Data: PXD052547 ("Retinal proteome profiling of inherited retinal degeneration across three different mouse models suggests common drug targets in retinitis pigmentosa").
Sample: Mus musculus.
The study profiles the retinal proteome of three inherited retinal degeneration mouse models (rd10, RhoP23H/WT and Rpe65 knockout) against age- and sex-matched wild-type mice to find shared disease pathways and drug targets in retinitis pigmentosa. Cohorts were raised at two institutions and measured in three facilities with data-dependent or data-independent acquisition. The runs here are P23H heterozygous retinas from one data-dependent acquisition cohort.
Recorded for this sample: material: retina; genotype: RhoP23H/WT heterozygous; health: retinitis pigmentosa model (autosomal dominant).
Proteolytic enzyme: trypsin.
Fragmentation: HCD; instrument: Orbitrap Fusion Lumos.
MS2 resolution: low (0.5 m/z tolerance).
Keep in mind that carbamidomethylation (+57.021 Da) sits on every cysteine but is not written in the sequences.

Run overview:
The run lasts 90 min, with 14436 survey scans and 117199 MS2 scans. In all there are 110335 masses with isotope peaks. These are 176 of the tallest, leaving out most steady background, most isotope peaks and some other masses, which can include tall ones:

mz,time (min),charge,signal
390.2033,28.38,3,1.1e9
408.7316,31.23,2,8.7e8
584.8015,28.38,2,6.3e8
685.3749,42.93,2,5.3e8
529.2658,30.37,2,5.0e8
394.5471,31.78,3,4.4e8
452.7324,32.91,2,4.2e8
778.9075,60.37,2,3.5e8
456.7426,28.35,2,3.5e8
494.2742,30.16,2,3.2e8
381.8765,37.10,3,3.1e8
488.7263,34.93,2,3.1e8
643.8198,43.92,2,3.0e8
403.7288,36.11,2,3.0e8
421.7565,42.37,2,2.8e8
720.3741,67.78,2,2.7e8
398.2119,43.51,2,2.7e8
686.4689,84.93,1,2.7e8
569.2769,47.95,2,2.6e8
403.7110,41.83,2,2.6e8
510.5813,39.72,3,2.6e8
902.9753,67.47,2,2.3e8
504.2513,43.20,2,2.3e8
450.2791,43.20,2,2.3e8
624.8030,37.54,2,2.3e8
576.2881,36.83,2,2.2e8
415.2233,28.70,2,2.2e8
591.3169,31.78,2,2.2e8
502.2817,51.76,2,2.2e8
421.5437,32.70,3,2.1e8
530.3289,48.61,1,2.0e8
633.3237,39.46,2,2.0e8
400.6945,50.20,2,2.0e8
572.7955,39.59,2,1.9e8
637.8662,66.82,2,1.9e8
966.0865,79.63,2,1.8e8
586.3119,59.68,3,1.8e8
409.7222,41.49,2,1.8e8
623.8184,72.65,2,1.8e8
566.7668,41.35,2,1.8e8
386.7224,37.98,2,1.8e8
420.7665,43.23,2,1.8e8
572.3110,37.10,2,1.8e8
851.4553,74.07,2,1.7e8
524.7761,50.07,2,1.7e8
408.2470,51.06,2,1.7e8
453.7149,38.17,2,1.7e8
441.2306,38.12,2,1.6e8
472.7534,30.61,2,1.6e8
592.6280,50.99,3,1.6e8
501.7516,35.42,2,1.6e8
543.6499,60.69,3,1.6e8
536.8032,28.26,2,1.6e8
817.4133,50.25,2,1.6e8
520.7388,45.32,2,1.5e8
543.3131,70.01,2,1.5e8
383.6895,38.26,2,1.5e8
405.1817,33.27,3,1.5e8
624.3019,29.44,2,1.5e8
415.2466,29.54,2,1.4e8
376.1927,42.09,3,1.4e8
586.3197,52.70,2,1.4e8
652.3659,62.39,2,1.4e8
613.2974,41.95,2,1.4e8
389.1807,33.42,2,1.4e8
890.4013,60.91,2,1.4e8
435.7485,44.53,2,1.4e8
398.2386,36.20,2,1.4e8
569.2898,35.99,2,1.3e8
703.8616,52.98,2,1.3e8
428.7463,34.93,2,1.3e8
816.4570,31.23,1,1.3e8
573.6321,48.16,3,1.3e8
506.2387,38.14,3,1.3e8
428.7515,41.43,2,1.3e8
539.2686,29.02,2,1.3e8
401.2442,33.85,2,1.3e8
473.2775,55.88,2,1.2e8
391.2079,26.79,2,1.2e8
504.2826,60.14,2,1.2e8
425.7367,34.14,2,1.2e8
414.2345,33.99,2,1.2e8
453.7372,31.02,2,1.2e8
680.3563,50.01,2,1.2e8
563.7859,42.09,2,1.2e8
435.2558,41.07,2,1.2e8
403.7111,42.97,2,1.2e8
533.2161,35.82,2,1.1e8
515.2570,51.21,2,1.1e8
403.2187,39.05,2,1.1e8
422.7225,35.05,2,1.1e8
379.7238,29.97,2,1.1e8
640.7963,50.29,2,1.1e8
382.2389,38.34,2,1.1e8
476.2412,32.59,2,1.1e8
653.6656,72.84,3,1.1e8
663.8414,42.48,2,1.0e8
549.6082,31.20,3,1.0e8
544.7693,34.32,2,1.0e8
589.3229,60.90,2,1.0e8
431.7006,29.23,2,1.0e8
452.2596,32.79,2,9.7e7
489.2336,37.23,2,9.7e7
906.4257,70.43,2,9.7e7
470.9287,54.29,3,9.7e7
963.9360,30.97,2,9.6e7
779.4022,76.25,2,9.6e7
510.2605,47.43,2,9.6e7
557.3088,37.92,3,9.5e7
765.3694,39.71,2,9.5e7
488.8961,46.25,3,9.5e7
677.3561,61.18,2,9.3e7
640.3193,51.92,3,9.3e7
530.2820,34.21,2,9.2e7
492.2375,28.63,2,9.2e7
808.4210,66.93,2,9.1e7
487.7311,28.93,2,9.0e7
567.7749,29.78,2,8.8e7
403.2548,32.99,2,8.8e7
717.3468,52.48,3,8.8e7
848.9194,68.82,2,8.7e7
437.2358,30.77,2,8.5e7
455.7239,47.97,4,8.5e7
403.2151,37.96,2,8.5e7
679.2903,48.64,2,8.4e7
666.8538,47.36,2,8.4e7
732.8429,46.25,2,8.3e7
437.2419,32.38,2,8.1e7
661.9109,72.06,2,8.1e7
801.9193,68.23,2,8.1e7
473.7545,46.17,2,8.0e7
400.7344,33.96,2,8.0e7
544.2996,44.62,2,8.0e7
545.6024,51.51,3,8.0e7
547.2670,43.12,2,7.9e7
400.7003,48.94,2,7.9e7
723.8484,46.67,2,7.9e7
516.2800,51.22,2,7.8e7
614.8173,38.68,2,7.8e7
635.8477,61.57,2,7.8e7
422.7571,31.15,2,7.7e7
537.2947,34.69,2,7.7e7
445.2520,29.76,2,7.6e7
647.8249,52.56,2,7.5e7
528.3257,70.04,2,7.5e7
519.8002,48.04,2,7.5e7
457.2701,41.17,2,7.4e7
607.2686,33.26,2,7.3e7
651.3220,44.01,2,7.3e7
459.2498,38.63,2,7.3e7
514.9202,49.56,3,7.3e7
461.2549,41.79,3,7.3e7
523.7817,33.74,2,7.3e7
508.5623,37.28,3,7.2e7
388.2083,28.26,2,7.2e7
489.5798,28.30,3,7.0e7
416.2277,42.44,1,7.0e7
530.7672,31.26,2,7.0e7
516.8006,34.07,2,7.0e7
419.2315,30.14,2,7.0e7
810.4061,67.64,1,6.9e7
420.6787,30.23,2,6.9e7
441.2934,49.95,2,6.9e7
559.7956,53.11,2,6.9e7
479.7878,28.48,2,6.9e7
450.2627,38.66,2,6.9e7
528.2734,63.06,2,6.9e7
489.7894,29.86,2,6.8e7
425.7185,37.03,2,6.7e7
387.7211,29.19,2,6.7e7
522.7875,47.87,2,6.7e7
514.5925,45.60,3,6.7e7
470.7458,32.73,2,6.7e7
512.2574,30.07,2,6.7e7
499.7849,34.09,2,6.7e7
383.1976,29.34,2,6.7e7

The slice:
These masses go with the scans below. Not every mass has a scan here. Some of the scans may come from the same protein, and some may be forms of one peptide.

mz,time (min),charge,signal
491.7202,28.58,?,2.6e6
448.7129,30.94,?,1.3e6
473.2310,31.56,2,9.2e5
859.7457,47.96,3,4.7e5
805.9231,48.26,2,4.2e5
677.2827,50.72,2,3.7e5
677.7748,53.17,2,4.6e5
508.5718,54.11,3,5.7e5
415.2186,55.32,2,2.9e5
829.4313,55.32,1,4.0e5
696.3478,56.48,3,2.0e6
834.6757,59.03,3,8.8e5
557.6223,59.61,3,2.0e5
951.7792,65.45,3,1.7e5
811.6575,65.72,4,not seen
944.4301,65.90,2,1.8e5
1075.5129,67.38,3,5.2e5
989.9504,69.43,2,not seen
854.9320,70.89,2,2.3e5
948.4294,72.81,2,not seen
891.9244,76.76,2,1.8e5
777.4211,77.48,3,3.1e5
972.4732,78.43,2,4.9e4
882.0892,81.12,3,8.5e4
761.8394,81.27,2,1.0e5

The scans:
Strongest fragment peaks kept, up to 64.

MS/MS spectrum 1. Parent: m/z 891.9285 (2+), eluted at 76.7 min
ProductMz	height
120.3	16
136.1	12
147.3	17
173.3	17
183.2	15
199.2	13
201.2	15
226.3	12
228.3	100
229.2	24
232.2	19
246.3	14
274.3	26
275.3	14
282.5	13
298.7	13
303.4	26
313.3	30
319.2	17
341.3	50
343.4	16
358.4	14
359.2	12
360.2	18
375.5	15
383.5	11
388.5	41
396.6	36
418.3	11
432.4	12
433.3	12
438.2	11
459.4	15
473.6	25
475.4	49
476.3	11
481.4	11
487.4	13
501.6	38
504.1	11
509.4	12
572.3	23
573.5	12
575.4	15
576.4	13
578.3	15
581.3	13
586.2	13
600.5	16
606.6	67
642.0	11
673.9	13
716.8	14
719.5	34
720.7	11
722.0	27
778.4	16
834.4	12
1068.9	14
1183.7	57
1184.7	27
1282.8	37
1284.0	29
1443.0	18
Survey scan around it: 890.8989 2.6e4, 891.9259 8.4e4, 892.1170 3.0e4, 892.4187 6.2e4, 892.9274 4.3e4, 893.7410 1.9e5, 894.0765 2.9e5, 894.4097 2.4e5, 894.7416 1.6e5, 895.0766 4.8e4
ID: GGILCVDSFDIMGDGVK - confident, 99%
Annotated peaks:
- y1+ +K, 147.3
- y2+ +V, 246.3
- y3+ +G, 303.4
- y5+ +GD, 475.4
- y6+ +M, 606.6
- y7+ +I, 719.5
- y8+ +D, 834.4
- y11+ +DSF, 1183.7
- y12+ +V, 1282.8
- y12++, 642.0
- y13+ +C, 1443.0
- y13++, 722.0
- b3+ +GGI, 228.3
- b4+ +L, 341.3
- b5+ +C, 501.6
- b6+ +V, 600.5
- a4+, 313.3
- a5+, 473.6
- immonium F, 120.3
- y5+ isotope, 476.3
- y7+ isotope, 720.7
- y11+ isotope, 1184.7
- y12+ isotope, 1284.0

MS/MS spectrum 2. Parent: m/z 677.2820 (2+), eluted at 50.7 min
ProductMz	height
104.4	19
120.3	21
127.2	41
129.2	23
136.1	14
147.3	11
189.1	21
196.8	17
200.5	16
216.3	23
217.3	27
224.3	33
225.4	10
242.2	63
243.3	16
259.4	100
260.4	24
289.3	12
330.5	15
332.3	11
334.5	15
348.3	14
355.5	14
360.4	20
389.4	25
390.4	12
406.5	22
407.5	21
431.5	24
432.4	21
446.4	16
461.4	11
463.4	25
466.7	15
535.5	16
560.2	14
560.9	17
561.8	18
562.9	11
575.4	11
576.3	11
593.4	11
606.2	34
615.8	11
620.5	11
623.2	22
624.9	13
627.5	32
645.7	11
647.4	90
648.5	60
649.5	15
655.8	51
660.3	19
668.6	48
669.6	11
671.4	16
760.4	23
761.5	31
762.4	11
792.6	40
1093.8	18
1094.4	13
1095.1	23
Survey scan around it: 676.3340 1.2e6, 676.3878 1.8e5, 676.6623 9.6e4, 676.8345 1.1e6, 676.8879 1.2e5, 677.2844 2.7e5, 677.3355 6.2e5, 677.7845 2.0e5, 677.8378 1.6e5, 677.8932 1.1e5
ID: DTMDVWCNGQK - confident, 99%
Annotated peaks:
- y1+ +K, 147.3
- y3+ +GQ, 332.3
- y4+ +N, 446.4
- y5+ +C, 606.2
- y6+ +W, 792.6
- b2+ +DT, 217.3
- b3+ +M, 348.3
- b4+ +D, 463.4
- y1-H2O+, 129.2
- precursor-H2O++, 668.6
- immonium M, 104.4

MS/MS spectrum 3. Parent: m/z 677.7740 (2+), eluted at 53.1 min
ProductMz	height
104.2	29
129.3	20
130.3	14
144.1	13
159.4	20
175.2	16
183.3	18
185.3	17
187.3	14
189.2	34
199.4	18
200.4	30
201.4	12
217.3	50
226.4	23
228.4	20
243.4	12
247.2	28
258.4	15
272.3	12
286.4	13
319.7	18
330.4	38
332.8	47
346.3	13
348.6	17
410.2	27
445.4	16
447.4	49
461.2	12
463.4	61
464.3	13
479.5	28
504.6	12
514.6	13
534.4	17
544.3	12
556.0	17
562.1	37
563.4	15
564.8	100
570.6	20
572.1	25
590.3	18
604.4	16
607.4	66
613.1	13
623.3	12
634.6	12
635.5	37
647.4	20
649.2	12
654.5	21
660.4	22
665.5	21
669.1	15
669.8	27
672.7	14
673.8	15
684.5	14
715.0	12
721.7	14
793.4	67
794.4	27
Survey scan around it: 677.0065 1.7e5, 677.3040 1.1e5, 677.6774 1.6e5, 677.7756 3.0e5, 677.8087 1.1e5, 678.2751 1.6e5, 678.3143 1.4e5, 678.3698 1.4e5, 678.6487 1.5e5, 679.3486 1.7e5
ID: DTMDVWCNGQ[Deamidated]K - possible, 55% or DTMDVWCN[Deamidated]GQK - unlikely, 35%
Annotated peaks, assuming the first:
- y4+, 447.4
- y5+ +C, 607.4
- y6+ +W, 793.4
- y8++ +DV, 504.6
- b2+ +DT, 217.3
- b4+ +MD, 463.4
- b5+ +V, 562.1
- b3-H2O+, 330.4
- b4-H2O+, 445.4
- b5-H2O+, 544.3
- a2+, 189.2
- precursor-H2O++, 669.1
- immonium M, 104.2
- immonium W, 159.4
- b4+ isotope, 464.3
- y6+ isotope, 794.4

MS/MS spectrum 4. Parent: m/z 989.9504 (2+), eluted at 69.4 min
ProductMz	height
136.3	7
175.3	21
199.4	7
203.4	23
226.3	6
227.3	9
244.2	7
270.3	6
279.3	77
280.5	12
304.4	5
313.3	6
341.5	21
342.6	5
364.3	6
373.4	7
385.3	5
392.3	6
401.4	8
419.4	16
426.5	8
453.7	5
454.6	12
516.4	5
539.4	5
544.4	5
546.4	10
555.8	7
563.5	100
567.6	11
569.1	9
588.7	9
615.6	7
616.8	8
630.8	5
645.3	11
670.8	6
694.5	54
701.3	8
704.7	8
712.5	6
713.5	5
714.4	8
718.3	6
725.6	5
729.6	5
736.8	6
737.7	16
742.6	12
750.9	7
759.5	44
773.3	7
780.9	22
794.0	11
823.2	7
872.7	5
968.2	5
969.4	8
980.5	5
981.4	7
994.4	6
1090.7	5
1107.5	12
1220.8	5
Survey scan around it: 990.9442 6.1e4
ID: MATDPENIIK[Carbamyl]EMPMCR - probable, 90%
Annotated peaks:
- y4+, 563.5
- y5+ +M, 694.5
- y8+ +IK[Carbamyl]E, 1107.5
- y9+ +I, 1220.8
- y12++ +PEN, 780.9
- b2+ +MA, 203.4
- b3+ +T, 304.4
- b4+ +D, 419.4
- b5+ +P, 516.4
- b6+ +E, 645.3
- b7+ +N, 759.5
- b8+ +I, 872.7
- y4-NH3+, 546.4
- y8-NH3+, 1090.7
- b4-H2O+, 401.4
- b7-NH3+, 742.6
- y1+ or a2+, 175.3

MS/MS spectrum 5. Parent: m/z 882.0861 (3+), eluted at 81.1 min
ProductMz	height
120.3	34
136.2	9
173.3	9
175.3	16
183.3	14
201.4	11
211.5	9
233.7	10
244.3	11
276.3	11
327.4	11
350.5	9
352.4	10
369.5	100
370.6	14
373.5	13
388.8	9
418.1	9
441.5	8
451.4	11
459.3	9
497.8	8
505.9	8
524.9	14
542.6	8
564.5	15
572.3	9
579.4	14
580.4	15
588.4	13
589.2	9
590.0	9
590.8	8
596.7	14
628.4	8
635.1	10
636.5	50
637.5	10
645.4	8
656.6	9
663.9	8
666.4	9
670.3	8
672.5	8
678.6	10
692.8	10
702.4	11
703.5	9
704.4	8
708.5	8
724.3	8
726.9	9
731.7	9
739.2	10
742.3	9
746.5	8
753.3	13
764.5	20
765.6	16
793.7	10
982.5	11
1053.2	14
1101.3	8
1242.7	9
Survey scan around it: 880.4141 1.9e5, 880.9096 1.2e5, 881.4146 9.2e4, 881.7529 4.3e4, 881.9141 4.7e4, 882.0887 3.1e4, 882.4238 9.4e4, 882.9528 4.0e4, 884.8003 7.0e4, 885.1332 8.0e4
ID: AEEEEGGVEEGDVFLAFAQGPIPPR at M+1 - confident, 99%
Annotated peaks:
- y1+ +R, 175.3
- y3+ +PP, 369.5
- y5+ +PI, 579.4
- y6+ +G, 636.5
- y9+ +FAQ, 982.5
- b4+, 459.3
- b5+ +E, 588.4
- b6+ +G, 645.4
- b7+ +G, 702.4
- y7-H2O+, 746.5
- b2-H2O+, 183.3
- a2+, 173.3
- y7+ or y14++, 764.5
- immonium F, 120.3
- y3+ isotope, 370.6
- y6+ isotope, 637.5

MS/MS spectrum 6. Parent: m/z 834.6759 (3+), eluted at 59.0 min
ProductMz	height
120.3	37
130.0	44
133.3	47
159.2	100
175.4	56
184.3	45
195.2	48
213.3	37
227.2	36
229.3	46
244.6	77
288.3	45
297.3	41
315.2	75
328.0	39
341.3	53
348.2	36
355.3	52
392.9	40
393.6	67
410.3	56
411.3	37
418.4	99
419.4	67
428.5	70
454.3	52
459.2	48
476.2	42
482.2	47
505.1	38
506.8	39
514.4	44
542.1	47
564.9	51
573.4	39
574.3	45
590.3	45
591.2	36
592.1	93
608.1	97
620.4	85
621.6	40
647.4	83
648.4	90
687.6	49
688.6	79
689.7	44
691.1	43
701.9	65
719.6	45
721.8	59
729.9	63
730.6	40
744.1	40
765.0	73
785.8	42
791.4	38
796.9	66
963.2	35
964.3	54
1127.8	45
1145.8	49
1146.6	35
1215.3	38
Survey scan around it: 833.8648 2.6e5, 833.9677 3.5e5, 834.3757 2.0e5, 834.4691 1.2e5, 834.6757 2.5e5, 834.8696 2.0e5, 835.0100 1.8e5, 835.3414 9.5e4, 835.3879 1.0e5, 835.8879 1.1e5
ID: none found

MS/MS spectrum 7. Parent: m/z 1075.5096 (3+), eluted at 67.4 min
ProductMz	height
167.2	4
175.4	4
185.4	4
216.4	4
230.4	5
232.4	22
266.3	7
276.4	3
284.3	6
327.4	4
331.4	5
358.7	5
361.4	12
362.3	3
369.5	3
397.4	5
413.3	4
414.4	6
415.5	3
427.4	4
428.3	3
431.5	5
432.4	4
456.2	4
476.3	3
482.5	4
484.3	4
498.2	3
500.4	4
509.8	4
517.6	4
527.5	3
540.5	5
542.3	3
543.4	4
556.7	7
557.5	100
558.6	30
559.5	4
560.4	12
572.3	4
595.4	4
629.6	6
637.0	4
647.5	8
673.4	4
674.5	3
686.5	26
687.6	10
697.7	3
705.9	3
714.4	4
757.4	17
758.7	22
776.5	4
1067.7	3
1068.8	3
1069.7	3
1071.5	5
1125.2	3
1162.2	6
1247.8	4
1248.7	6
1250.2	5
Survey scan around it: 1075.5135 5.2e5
ID: SDTQQSEVTLSEPSVLSSTSQFQ[Deamidated]AEPVEGR - unlikely, 35% or SDTQQSEVTLSEPSVLSSTSQFQAEPVEGR at M+1 - unlikely, 30% or SDTQQSEVTLSEPSVLSSTSQ[Deamidated]FQAEPVEGR - unlikely, 25%
Annotated peaks, assuming the first:
- y2+ +GR, 232.4
- y3+ +E, 361.4
- y5+ +PV, 557.5
- y6+ +E, 686.5
- y7+ +A, 757.4
- y11+, 1248.7
- y21++, 1125.2
- b5+, 560.4
- b6+ +S, 647.5
- b7+ +E, 776.5
- y5-NH3+, 540.5
- b5-NH3+, 543.4
- y3+ isotope, 362.3
- y5+ isotope, 558.6
- y6+ isotope, 687.6

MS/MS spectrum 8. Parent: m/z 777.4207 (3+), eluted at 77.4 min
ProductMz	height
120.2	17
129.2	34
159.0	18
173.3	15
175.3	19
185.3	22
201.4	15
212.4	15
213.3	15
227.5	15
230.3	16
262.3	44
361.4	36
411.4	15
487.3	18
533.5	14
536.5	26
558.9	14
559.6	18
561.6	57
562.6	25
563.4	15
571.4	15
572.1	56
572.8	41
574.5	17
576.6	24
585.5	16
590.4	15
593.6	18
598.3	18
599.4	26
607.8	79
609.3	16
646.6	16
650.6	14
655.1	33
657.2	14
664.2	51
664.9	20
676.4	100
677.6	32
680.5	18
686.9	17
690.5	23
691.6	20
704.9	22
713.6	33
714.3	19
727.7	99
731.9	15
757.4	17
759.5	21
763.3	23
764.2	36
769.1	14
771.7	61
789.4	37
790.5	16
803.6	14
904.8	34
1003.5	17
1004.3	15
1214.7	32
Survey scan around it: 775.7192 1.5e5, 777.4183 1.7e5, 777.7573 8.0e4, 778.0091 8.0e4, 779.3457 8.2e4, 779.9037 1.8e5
ID: KTPESFLGPNAALVDLDSLVSR at M+1 - probable, 90%
Annotated peaks:
- y1+ +R, 175.3
- y2+ +S, 262.3
- y3+ +V, 361.4
- y5+ +SL, 561.6
- y6+ +D, 676.4
- y7+ +L, 789.4
- y8+ +D, 904.8
- y9+ +V, 1003.5
- y10++ +L, 558.9
- y13++ +NAA, 686.9
- y15++ +GP, 764.2
- b2+ +KT, 230.3
- b6+, 690.5
- b7+ +L, 803.6
- b10++ +GPN, 536.5
- b11++ +A, 572.1
- b12++ +A, 607.8
- b13++ +L, 664.2
- b14++ +V, 713.6
- b2-NH3+, 213.3
- b13-H2O++, 655.1
- immonium F, 120.2
- y5+ isotope, 562.6
- y7+ isotope, 790.5

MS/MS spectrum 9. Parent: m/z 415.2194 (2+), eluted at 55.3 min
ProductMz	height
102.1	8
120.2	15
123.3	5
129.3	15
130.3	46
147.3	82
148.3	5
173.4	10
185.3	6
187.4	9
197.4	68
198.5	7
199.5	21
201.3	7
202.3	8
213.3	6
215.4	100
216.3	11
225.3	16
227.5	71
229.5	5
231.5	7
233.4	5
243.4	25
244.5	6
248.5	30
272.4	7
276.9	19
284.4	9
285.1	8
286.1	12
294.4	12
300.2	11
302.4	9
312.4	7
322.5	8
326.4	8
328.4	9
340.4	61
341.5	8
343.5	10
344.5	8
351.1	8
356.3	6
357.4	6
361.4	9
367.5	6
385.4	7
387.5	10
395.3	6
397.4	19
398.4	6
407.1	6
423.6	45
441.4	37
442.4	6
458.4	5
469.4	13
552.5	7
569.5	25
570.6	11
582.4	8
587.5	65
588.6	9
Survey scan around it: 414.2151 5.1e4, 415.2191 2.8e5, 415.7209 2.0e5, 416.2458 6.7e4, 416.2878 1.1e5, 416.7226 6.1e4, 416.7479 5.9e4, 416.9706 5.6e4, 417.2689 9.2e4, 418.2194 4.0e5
ID: EIPELTQ - probable, 95%
Annotated peaks:
- y1+ +Q, 147.3
- y3+ +LT, 361.4
- y5+ +PE, 587.5
- b2+ +EI, 243.4
- b3+ +P, 340.4
- b4+ +E, 469.4
- y1-H2O+, 129.3
- y1-NH3+, 130.3
- y5-H2O+, 569.5
- b2-H2O+, 225.3
- a2+, 215.4
- a3+, 312.4
- y5-H2O+ isotope, 570.6
- y5+ isotope, 588.6

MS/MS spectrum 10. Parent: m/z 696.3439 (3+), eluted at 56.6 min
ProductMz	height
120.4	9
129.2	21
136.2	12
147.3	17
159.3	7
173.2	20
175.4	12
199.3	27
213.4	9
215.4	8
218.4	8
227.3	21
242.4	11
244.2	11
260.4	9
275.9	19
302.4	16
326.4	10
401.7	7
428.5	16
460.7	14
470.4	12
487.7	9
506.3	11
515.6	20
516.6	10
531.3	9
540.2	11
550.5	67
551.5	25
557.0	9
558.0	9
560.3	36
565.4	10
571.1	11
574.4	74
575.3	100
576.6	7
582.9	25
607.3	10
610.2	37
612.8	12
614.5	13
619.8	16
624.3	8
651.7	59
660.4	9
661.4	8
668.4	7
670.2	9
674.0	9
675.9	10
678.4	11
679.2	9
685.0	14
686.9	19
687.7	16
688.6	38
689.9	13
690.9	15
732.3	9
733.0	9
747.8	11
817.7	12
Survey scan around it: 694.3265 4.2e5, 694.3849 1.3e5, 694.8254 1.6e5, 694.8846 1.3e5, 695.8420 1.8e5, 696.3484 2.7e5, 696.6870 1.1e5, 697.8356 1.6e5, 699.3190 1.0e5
ID: LIKDDFLQQN[Deamidated]GYTPYDR - possible, 45% or LIKDDFLQQNGYTPYDR at M+1 - unlikely, 25% or LIKDDFLQ[Deamidated]QNGYTPYDR - unlikely, 15% or LIKDDFLQQ[Deamidated]NGYTPYDR - unlikely, 10%
Annotated peaks, assuming the first:
- y1+ +R, 175.4
- y4+ +PYD, 550.5
- y5+ +T, 651.7
- y9++, 558.0
- y11++ +LQ, 678.4
- b2+ +LI, 227.3
- b4+ +KD, 470.4
- b8++, 487.7
- a2+, 199.3
- immonium Y, 136.2

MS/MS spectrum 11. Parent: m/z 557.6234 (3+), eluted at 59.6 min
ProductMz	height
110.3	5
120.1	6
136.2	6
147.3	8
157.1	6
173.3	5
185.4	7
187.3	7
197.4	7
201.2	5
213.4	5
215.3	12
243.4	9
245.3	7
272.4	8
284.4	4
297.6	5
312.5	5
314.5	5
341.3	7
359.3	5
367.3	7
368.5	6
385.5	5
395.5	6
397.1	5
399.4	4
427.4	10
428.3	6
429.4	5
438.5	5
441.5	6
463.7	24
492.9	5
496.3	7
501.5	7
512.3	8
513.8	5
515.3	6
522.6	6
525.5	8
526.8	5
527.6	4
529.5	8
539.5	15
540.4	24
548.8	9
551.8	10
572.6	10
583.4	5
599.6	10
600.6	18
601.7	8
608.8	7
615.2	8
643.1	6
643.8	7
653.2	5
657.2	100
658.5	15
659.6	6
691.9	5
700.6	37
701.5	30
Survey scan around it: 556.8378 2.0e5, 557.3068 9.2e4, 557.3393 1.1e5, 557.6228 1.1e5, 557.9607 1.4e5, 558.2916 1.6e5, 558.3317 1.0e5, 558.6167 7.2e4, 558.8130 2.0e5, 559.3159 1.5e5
ID: GDVSPPEQAFFVLHK - confident, 99%
Annotated peaks:
- y1+ +K, 147.3
- y2+ +H, 284.4
- y11++, 657.2
- y12++ +S, 700.6
- b2+ +GD, 173.3
- b3+ +V, 272.4
- b4+ +S, 359.3
- y10-H2O++, 599.6
- immonium H, 110.3

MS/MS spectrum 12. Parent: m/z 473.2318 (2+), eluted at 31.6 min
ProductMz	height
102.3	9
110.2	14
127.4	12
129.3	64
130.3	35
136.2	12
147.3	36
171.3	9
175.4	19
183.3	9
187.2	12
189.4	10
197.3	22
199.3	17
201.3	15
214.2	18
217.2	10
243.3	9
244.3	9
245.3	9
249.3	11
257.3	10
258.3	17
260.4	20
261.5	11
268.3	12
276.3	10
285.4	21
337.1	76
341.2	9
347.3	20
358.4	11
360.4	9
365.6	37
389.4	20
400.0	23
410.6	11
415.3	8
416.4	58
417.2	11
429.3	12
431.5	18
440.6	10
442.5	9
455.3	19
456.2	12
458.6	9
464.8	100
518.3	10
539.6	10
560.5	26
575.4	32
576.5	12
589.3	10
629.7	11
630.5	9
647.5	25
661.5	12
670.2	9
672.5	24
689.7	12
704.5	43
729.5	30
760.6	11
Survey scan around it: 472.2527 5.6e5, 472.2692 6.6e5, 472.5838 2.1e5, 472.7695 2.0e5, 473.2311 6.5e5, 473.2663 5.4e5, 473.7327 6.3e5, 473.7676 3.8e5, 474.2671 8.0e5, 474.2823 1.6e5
ID: ESGPGEELK - confident, 99%
Annotated peaks:
- y1+ +K, 147.3
- y2+ +L, 260.4
- y3+ +E, 389.4
- y4+ +E, 518.3
- y5+ +G, 575.4
- y6+ +P, 672.5
- y6++, 337.1
- y7+ +G, 729.5
- y7++, 365.6
- b2+ +ES, 217.2
- y2-NH3+, 243.3
- a1+, 102.3
- y5+ isotope, 576.5

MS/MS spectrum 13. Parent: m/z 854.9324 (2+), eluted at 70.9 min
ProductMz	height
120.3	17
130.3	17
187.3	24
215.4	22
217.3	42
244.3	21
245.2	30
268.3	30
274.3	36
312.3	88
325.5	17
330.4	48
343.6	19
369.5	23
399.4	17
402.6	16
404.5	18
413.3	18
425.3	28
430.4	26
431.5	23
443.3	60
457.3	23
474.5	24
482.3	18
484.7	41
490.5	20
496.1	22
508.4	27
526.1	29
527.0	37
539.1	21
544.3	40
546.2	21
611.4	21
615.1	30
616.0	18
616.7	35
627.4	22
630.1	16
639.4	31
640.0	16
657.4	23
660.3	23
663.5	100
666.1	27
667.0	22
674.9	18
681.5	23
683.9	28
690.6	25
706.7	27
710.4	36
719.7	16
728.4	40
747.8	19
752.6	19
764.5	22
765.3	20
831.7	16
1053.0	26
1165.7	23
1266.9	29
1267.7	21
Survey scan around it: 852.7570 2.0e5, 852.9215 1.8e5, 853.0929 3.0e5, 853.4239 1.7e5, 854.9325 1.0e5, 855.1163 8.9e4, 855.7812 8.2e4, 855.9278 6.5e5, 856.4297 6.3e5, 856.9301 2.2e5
ID: DTLLTLAGCTPYEVR - confident, 99%
Annotated peaks:
- y2+ +VR, 274.3
- y5+ +PYE, 663.5
- y6+ +T, 764.5
- y9++ +AGC, 527.0
- y10+ +L, 1165.7
- y11+ +T, 1266.9
- y12++ +L, 690.6
- b2+ +DT, 217.3
- b3+ +L, 330.4
- b4+ +L, 443.3
- b5+ +T, 544.3
- b6+ +L, 657.4
- b7+ +A, 728.4
- b3-H2O+, 312.3
- b4-H2O+, 425.3
- b6-H2O+, 639.4
- b7-H2O+, 710.4
- y11+ isotope, 1267.7

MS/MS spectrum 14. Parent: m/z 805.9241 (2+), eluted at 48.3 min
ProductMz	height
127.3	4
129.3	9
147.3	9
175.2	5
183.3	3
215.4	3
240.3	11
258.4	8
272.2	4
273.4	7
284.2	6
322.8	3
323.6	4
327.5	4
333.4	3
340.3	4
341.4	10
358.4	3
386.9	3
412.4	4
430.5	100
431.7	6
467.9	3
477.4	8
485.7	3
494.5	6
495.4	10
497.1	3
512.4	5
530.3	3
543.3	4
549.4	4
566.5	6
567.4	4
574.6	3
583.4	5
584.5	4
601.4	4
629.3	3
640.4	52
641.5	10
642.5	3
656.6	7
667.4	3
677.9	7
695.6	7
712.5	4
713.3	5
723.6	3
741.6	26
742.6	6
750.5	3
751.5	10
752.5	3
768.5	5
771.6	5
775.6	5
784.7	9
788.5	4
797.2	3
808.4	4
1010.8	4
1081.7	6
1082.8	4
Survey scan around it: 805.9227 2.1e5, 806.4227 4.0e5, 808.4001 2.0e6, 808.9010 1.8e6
ID: EQTK[Carbamyl]AELQPLPGEK - probable, 90%
Annotated peaks:
- y1+ +K, 147.3
- y3+ +GE, 333.4
- y4+ +P, 430.5
- y6+ +PL, 640.4
- y7+ +Q, 768.5
- y9+ +EL, 1010.8
- y10+ +A, 1081.7
- y13++ +QTK[Carbamyl], 741.6
- b4+, 530.3
- b5+ +A, 601.4
- y1-H2O+, 129.3
- y4-H2O+, 412.4
- y7-H2O+, 750.5
- y7-NH3+, 751.5
- b2-H2O+, 240.3
- b3-H2O+, 341.4
- b4-H2O+, 512.4
- b5-H2O+, 583.4
- b6-H2O+, 712.5
- b8-H2O++, 477.4
- y4+ isotope, 431.7
- y6+ isotope, 641.5
- y7-NH3+ isotope, 752.5
- y10+ isotope, 1082.8

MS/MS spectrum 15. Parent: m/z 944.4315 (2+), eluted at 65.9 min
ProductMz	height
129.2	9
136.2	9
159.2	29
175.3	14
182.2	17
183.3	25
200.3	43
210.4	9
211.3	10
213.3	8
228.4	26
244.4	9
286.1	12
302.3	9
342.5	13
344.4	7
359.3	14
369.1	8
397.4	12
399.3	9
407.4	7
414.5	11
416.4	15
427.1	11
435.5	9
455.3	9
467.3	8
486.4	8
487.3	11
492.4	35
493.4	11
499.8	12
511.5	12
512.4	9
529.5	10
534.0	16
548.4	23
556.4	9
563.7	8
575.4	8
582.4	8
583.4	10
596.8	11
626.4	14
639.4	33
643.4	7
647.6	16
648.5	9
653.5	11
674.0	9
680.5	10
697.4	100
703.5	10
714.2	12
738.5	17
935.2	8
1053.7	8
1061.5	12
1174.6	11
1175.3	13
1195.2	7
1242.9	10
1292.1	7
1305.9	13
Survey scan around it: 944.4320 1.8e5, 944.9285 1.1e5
ID: QVWDNALYCVM[Oxidation]GPYR - confident, 99%
Annotated peaks:
- y1+ +R, 175.3
- y4+ +GPY, 492.4
- y5+ +M[Oxidation], 639.4
- y6+ +V, 738.5
- y8+ +YC, 1061.5
- y9+ +L, 1174.6
- y11++ +NA, 680.5
- b2+ +QV, 228.4
- b5+ +WDN, 643.4
- b2-NH3+, 211.3
- b5-NH3+, 626.4
- b6-NH3+, 697.4
- a2+, 200.3
- immonium Y, 136.2
- immonium W, 159.2
- y4+ isotope, 493.4

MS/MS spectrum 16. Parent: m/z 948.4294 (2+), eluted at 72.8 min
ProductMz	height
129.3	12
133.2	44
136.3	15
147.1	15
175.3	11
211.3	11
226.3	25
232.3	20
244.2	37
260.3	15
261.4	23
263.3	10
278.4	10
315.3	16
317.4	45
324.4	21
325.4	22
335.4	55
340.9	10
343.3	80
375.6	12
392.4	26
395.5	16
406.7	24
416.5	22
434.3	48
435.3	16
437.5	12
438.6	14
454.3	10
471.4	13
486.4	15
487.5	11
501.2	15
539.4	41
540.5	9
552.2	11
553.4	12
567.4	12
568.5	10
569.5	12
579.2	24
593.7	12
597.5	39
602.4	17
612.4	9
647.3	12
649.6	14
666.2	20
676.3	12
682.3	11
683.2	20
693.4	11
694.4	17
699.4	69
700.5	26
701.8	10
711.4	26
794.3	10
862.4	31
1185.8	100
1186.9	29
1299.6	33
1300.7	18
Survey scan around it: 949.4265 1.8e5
ID: SSCVYNPIIYCFMNK - confident, 99%
Annotated peaks:
- y2+ +NK, 261.4
- y3+ +M, 392.4
- y4+ +F, 539.4
- y5+ +C, 699.4
- y6+ +Y, 862.4
- y9+ +PII, 1185.8
- y9++, 593.7
- y10+ +N, 1299.6
- b2+ +SS, 175.3
- b3+ +C, 335.4
- b4+ +V, 434.3
- b5+ +Y, 597.5
- b6+ +N, 711.4
- y1-H2O+, 129.3
- y2-NH3+, 244.2
- b3-H2O+, 317.4
- b6-H2O+, 693.4
- b6-NH3+, 694.4
- a2+ or y1+, 147.1
- immonium Y, 136.3
- b4+ isotope, 435.3
- y4+ isotope, 540.5
- y5+ isotope, 700.5
- y9+ isotope, 1186.9
- y10+ isotope, 1300.7

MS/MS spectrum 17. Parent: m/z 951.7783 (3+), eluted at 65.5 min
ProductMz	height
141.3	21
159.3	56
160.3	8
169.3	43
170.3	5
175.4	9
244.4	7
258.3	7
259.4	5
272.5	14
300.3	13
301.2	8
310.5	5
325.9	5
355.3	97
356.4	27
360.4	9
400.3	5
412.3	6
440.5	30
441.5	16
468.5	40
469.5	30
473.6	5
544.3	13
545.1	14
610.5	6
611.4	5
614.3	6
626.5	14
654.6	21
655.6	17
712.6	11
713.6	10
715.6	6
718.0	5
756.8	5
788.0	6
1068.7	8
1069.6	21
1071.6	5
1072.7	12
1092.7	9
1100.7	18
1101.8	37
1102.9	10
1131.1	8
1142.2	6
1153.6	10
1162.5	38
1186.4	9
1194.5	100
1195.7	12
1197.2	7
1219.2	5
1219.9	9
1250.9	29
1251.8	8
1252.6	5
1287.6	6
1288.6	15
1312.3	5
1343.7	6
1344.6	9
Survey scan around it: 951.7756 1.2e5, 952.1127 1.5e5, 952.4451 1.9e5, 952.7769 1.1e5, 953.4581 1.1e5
ID: PAWLWGAEM[Oxidation]GANEHGVCIANEAINAR - confident, 99%
Annotated peaks:
- y1+ +R, 175.4
- y3+ +NA, 360.4
- y5+ +AI, 544.3
- y12+, 1287.6
- y21++, 1100.7
- b2+ +PA, 169.3
- b3+ +W, 355.3
- b4+ +L, 468.5
- b5+ +W, 654.6
- b13++, 715.6
- a2+, 141.3
- a4+, 440.5
- a5+, 626.5
- immonium W, 159.3
- b3+ isotope, 356.4

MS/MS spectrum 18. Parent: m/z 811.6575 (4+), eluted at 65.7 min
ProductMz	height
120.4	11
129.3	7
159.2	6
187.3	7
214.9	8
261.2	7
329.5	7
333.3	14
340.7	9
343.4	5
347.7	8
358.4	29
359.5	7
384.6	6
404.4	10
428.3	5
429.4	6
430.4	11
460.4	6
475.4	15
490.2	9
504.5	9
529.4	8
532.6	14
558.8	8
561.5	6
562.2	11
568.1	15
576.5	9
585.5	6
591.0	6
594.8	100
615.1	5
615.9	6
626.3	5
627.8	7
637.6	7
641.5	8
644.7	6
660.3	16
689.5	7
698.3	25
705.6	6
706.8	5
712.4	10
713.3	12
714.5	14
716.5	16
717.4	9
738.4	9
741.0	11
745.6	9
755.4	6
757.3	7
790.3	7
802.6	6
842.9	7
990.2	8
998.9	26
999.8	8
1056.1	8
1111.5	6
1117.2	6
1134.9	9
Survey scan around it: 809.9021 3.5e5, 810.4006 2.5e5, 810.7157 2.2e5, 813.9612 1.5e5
ID: FGQAATMEGIGAIGGTPPAFNRPAPGAEFAPNK at M+1 - possible, 55% or FGQAATMEGIGAIGGTPPAFN[Deamidated]RPAPGAEFAPNK - unlikely, 30% or anything else - unlikely, 15%
Annotated peaks, assuming the first:
- y2+ +NK, 261.2
- y3+ +P, 358.4
- y4+ +A, 429.4
- y6+ +EF, 705.6
- y16++, 842.9
- y16+++, 562.2
- y17+++ +P, 594.8
- y20++ +GGT, 998.9
- b3+ +FGQ, 333.3
- b4+ +A, 404.4
- b5+ +A, 475.4
- b11++, 532.6
- b12++ +A, 568.1
- y1-H2O+, 129.3
- b2-H2O+, 187.3
- b7-H2O+, 689.5
- y5+ or b6+, 576.5
- y3+ isotope, 359.5

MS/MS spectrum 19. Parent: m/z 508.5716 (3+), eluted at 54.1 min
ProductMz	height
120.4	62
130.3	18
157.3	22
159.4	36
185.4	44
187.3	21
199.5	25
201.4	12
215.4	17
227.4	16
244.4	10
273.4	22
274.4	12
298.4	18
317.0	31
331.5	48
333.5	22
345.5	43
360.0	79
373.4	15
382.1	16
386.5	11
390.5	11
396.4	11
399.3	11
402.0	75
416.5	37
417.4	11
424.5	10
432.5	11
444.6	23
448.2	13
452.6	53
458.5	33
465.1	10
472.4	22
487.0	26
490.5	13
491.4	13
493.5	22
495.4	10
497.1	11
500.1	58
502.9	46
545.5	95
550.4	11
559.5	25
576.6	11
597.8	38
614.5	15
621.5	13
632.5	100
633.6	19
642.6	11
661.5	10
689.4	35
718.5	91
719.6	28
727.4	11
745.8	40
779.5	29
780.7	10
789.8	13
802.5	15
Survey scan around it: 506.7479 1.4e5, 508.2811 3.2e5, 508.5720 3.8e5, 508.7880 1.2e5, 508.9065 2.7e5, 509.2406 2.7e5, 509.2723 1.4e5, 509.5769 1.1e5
ID: EQDLKMM[Oxidation]EQDLK - likely, 80% or EQDLKM[Oxidation]MEQDLK - unlikely, 10%
Annotated peaks, assuming the first:
- y5+, 632.5
- y5++, 317.0
- y6+ +M[Oxidation], 779.5
- y6++, 390.5
- y9++ +LKM, 576.6
- b5+, 614.5
- b11++, 689.4
- b6++ or b3+, 373.4
- precursor-H2O+++, 502.9
- y5+ isotope, 633.6

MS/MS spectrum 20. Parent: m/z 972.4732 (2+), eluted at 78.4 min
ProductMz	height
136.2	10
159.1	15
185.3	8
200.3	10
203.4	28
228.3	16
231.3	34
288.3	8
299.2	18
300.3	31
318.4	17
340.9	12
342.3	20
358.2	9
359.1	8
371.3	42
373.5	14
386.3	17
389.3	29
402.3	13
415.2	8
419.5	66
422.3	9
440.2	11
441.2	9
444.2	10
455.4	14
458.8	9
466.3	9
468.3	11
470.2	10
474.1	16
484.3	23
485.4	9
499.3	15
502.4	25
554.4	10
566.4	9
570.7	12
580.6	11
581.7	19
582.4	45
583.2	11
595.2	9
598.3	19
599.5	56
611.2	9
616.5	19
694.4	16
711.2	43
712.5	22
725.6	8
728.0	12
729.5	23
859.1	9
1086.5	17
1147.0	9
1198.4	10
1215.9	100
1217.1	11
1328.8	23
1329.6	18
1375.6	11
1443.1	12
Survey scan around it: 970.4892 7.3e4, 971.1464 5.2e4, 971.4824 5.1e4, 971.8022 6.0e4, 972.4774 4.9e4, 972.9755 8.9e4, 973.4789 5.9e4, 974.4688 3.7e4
ID: TESALNIEVEFEYPFR - confident, 99%
Annotated peaks:
- y3+ +PFR, 419.5
- y4+ +Y, 582.4
- y5+ +E, 711.2
- y9+, 1215.9
- y10+ +I, 1328.8
- b2+ +TE, 231.3
- b3+ +S, 318.4
- b4+ +A, 389.3
- b5+ +L, 502.4
- b6+ +N, 616.5
- b7+ +I, 729.5
- y3-NH3+, 402.3
- y5-NH3+, 694.4
- b3-H2O+, 300.3
- b4-H2O+, 371.3
- b5-H2O+, 484.3
- b6-H2O+, 598.3
- b7-NH3+, 712.5
- a2+, 203.4
- b6-NH3+ or y9-H2O++, 599.5
- y8+ or b10+, 1086.5
- immonium Y, 136.2
- b5-H2O+ isotope, 485.4
- y10+ isotope, 1329.6

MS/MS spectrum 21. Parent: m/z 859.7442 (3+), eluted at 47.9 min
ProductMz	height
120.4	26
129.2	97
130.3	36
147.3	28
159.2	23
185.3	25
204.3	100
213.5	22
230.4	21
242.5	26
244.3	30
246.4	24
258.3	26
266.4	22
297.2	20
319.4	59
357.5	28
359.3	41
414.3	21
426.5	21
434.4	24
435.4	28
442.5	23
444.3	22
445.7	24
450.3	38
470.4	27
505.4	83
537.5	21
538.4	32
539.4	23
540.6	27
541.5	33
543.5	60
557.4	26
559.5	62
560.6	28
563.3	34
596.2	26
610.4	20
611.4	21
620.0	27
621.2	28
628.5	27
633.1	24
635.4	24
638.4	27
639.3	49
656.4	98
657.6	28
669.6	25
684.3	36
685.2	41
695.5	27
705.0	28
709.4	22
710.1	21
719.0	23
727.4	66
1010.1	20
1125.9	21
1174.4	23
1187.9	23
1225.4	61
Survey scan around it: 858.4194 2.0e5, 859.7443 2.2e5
ID: KTETVCTFQDGALVQHQQWDGK at M+1 - possible, 55% or KTETVCTFQDGALVQHQ[Deamidated]QWDGK - unlikely, 15% or KTETVCTFQDGALVQ[Deamidated]HQQWDGK - unlikely, 5% or KTETVCTFQ[Deamidated]DGALVQHQQWDGK - unlikely, 5% or anything else - unlikely, 20%
Annotated peaks, assuming the first:
- y1+ +K, 147.3
- y2+ +G, 204.3
- y3+ +D, 319.4
- y4+ +W, 505.4
- y9++, 563.3
- y10++ +L, 620.0
- y12++ +GA, 684.3
- y14+++ +QD, 537.5
- y20++, 1174.4
- b2+ +KT, 230.4
- b3+ +E, 359.3
- b5+ +TV, 559.5
- y1-H2O+, 129.2
- b5-H2O+, 541.5
- immonium F, 120.4
- immonium W, 159.2
- b5+ isotope, 560.6

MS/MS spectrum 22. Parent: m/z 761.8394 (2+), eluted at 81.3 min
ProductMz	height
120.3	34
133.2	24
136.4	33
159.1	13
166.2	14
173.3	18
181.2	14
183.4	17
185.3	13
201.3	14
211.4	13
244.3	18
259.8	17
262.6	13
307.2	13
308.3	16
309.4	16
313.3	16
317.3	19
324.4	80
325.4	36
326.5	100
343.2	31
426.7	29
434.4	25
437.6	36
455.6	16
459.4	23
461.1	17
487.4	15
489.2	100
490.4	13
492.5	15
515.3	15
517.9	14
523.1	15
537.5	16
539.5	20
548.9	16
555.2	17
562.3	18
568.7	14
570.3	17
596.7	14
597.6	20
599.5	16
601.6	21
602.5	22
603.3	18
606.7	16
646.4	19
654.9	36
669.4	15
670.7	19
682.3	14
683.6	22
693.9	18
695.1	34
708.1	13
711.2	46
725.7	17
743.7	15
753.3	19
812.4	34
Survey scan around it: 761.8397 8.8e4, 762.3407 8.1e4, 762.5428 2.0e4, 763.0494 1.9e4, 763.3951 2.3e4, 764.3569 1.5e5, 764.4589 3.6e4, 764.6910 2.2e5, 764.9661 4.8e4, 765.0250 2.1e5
Against scan 16, this peptide measures about 373.18 Da lighter. Shared peaks include scan 16's b4+ and b6+. Moved by the same mass: scan 16's y4+ to 166.2 (y1+ here), y5+ to 326.5 (y2+ here), y6+ to 489.2 (y3+ here), y9+ to 812.4 (y6+ here).
ID: SSCVYNPIIYCF - confident, 99%
Annotated peaks:
- y1+ +F, 166.2
- y2+ +C, 326.5
- y3+ +Y, 489.2
- y4+ +I, 602.5
- y6+ +PI, 812.4
- b4+, 434.4
- b6+ +YN, 711.2
- y2-H2O+, 308.3
- b3-H2O+, 317.3
- a3+, 307.2
- precursor-H2O++, 753.3
- immonium F, 120.3
- immonium Y, 136.4
- y3+ isotope, 490.4

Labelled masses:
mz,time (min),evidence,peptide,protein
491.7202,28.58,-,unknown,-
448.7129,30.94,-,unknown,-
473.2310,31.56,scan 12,ESGPGEELK,Bbs7
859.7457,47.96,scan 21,KTETVCTFQDGALVQHQQWDGK at M+1 (modification uncertain),Fabp5
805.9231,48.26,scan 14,EQTK[Carbamyl]AELQPLPGEK,Mgarp
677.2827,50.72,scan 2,DTMDVWCNGQK,Faim
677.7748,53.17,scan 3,DTMDVWCNGQ[Deamidated]K (site uncertain),Faim
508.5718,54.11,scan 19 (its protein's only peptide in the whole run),EQDLKMM[Oxidation]EQDLK (site uncertain),non-specific serine/threonine protein kinase (Q3UT86) (rests on one peptide)
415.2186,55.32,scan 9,EIPELTQ,Faim
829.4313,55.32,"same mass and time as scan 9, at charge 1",EIPELTQ,Faim
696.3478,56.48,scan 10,LIKDDFLQQN[Deamidated]GYTPYDR (modification uncertain),Atp6v1a
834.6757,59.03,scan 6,unknown,-
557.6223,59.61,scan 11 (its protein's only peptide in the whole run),GDVSPPEQAFFVLHK,Il33 (rests on one peptide)
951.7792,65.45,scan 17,PAWLWGAEM[Oxidation]GANEHGVCIANEAINAR,Scrn1
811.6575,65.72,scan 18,FGQAATMEGIGAIGGTPPAFNRPAPGAEFAPNK at M+1 (uncertain),Nono
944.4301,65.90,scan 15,QVWDNALYCVM[Oxidation]GPYR,Sv2b
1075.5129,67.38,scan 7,SDTQQSEVTLSEPSVLSSTSQFQ[Deamidated]AEPVEGR (modification uncertain),Ank2 (or a close relative)
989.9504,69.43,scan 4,MATDPENIIK[Carbamyl]EMPMCR,Syp
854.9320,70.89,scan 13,DTLLTLAGCTPYEVR,Irf2bpl
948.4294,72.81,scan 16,SSCVYNPIIYCFMNK,Opn1sw
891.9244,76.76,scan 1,GGILCVDSFDIMGDGVK,Bbs7
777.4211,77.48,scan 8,KTPESFLGPNAALVDLDSLVSR at M+1,Epn1
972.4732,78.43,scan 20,TESALNIEVEFEYPFR,Syp
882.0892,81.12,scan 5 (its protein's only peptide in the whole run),AEEEEGGVEEGDVFLAFAQGPIPPR at M+1,Smim40 (rests on one peptide)
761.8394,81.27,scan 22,SSCVYNPIIYCF,Opn1sw

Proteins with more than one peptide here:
- Scans 1 and 12: 2 peptides of BBSome complex member BBS7 (Bbs7, Q8K2G4). These scans cover residues 239-255 and 325-333 of its 715 residues.
- Scans 2, 3 and 9: 2 peptides of Fas apoptotic inhibitory molecule 1 (Faim, Q9WUD8). These scans cover residues 116-126 and 173-179 of its 179 residues.
- Scans 4 and 20: 2 peptides of Synaptophysin (Syp, Q62277). These scans cover residues 61-76 and 170-185 of its 314 residues.
- Scans 16 and 22: 2 peptides of Short-wave-sensitive opsin 1 (Opn1sw, P51491). These scans cover residues 292-306 of its 346 residues.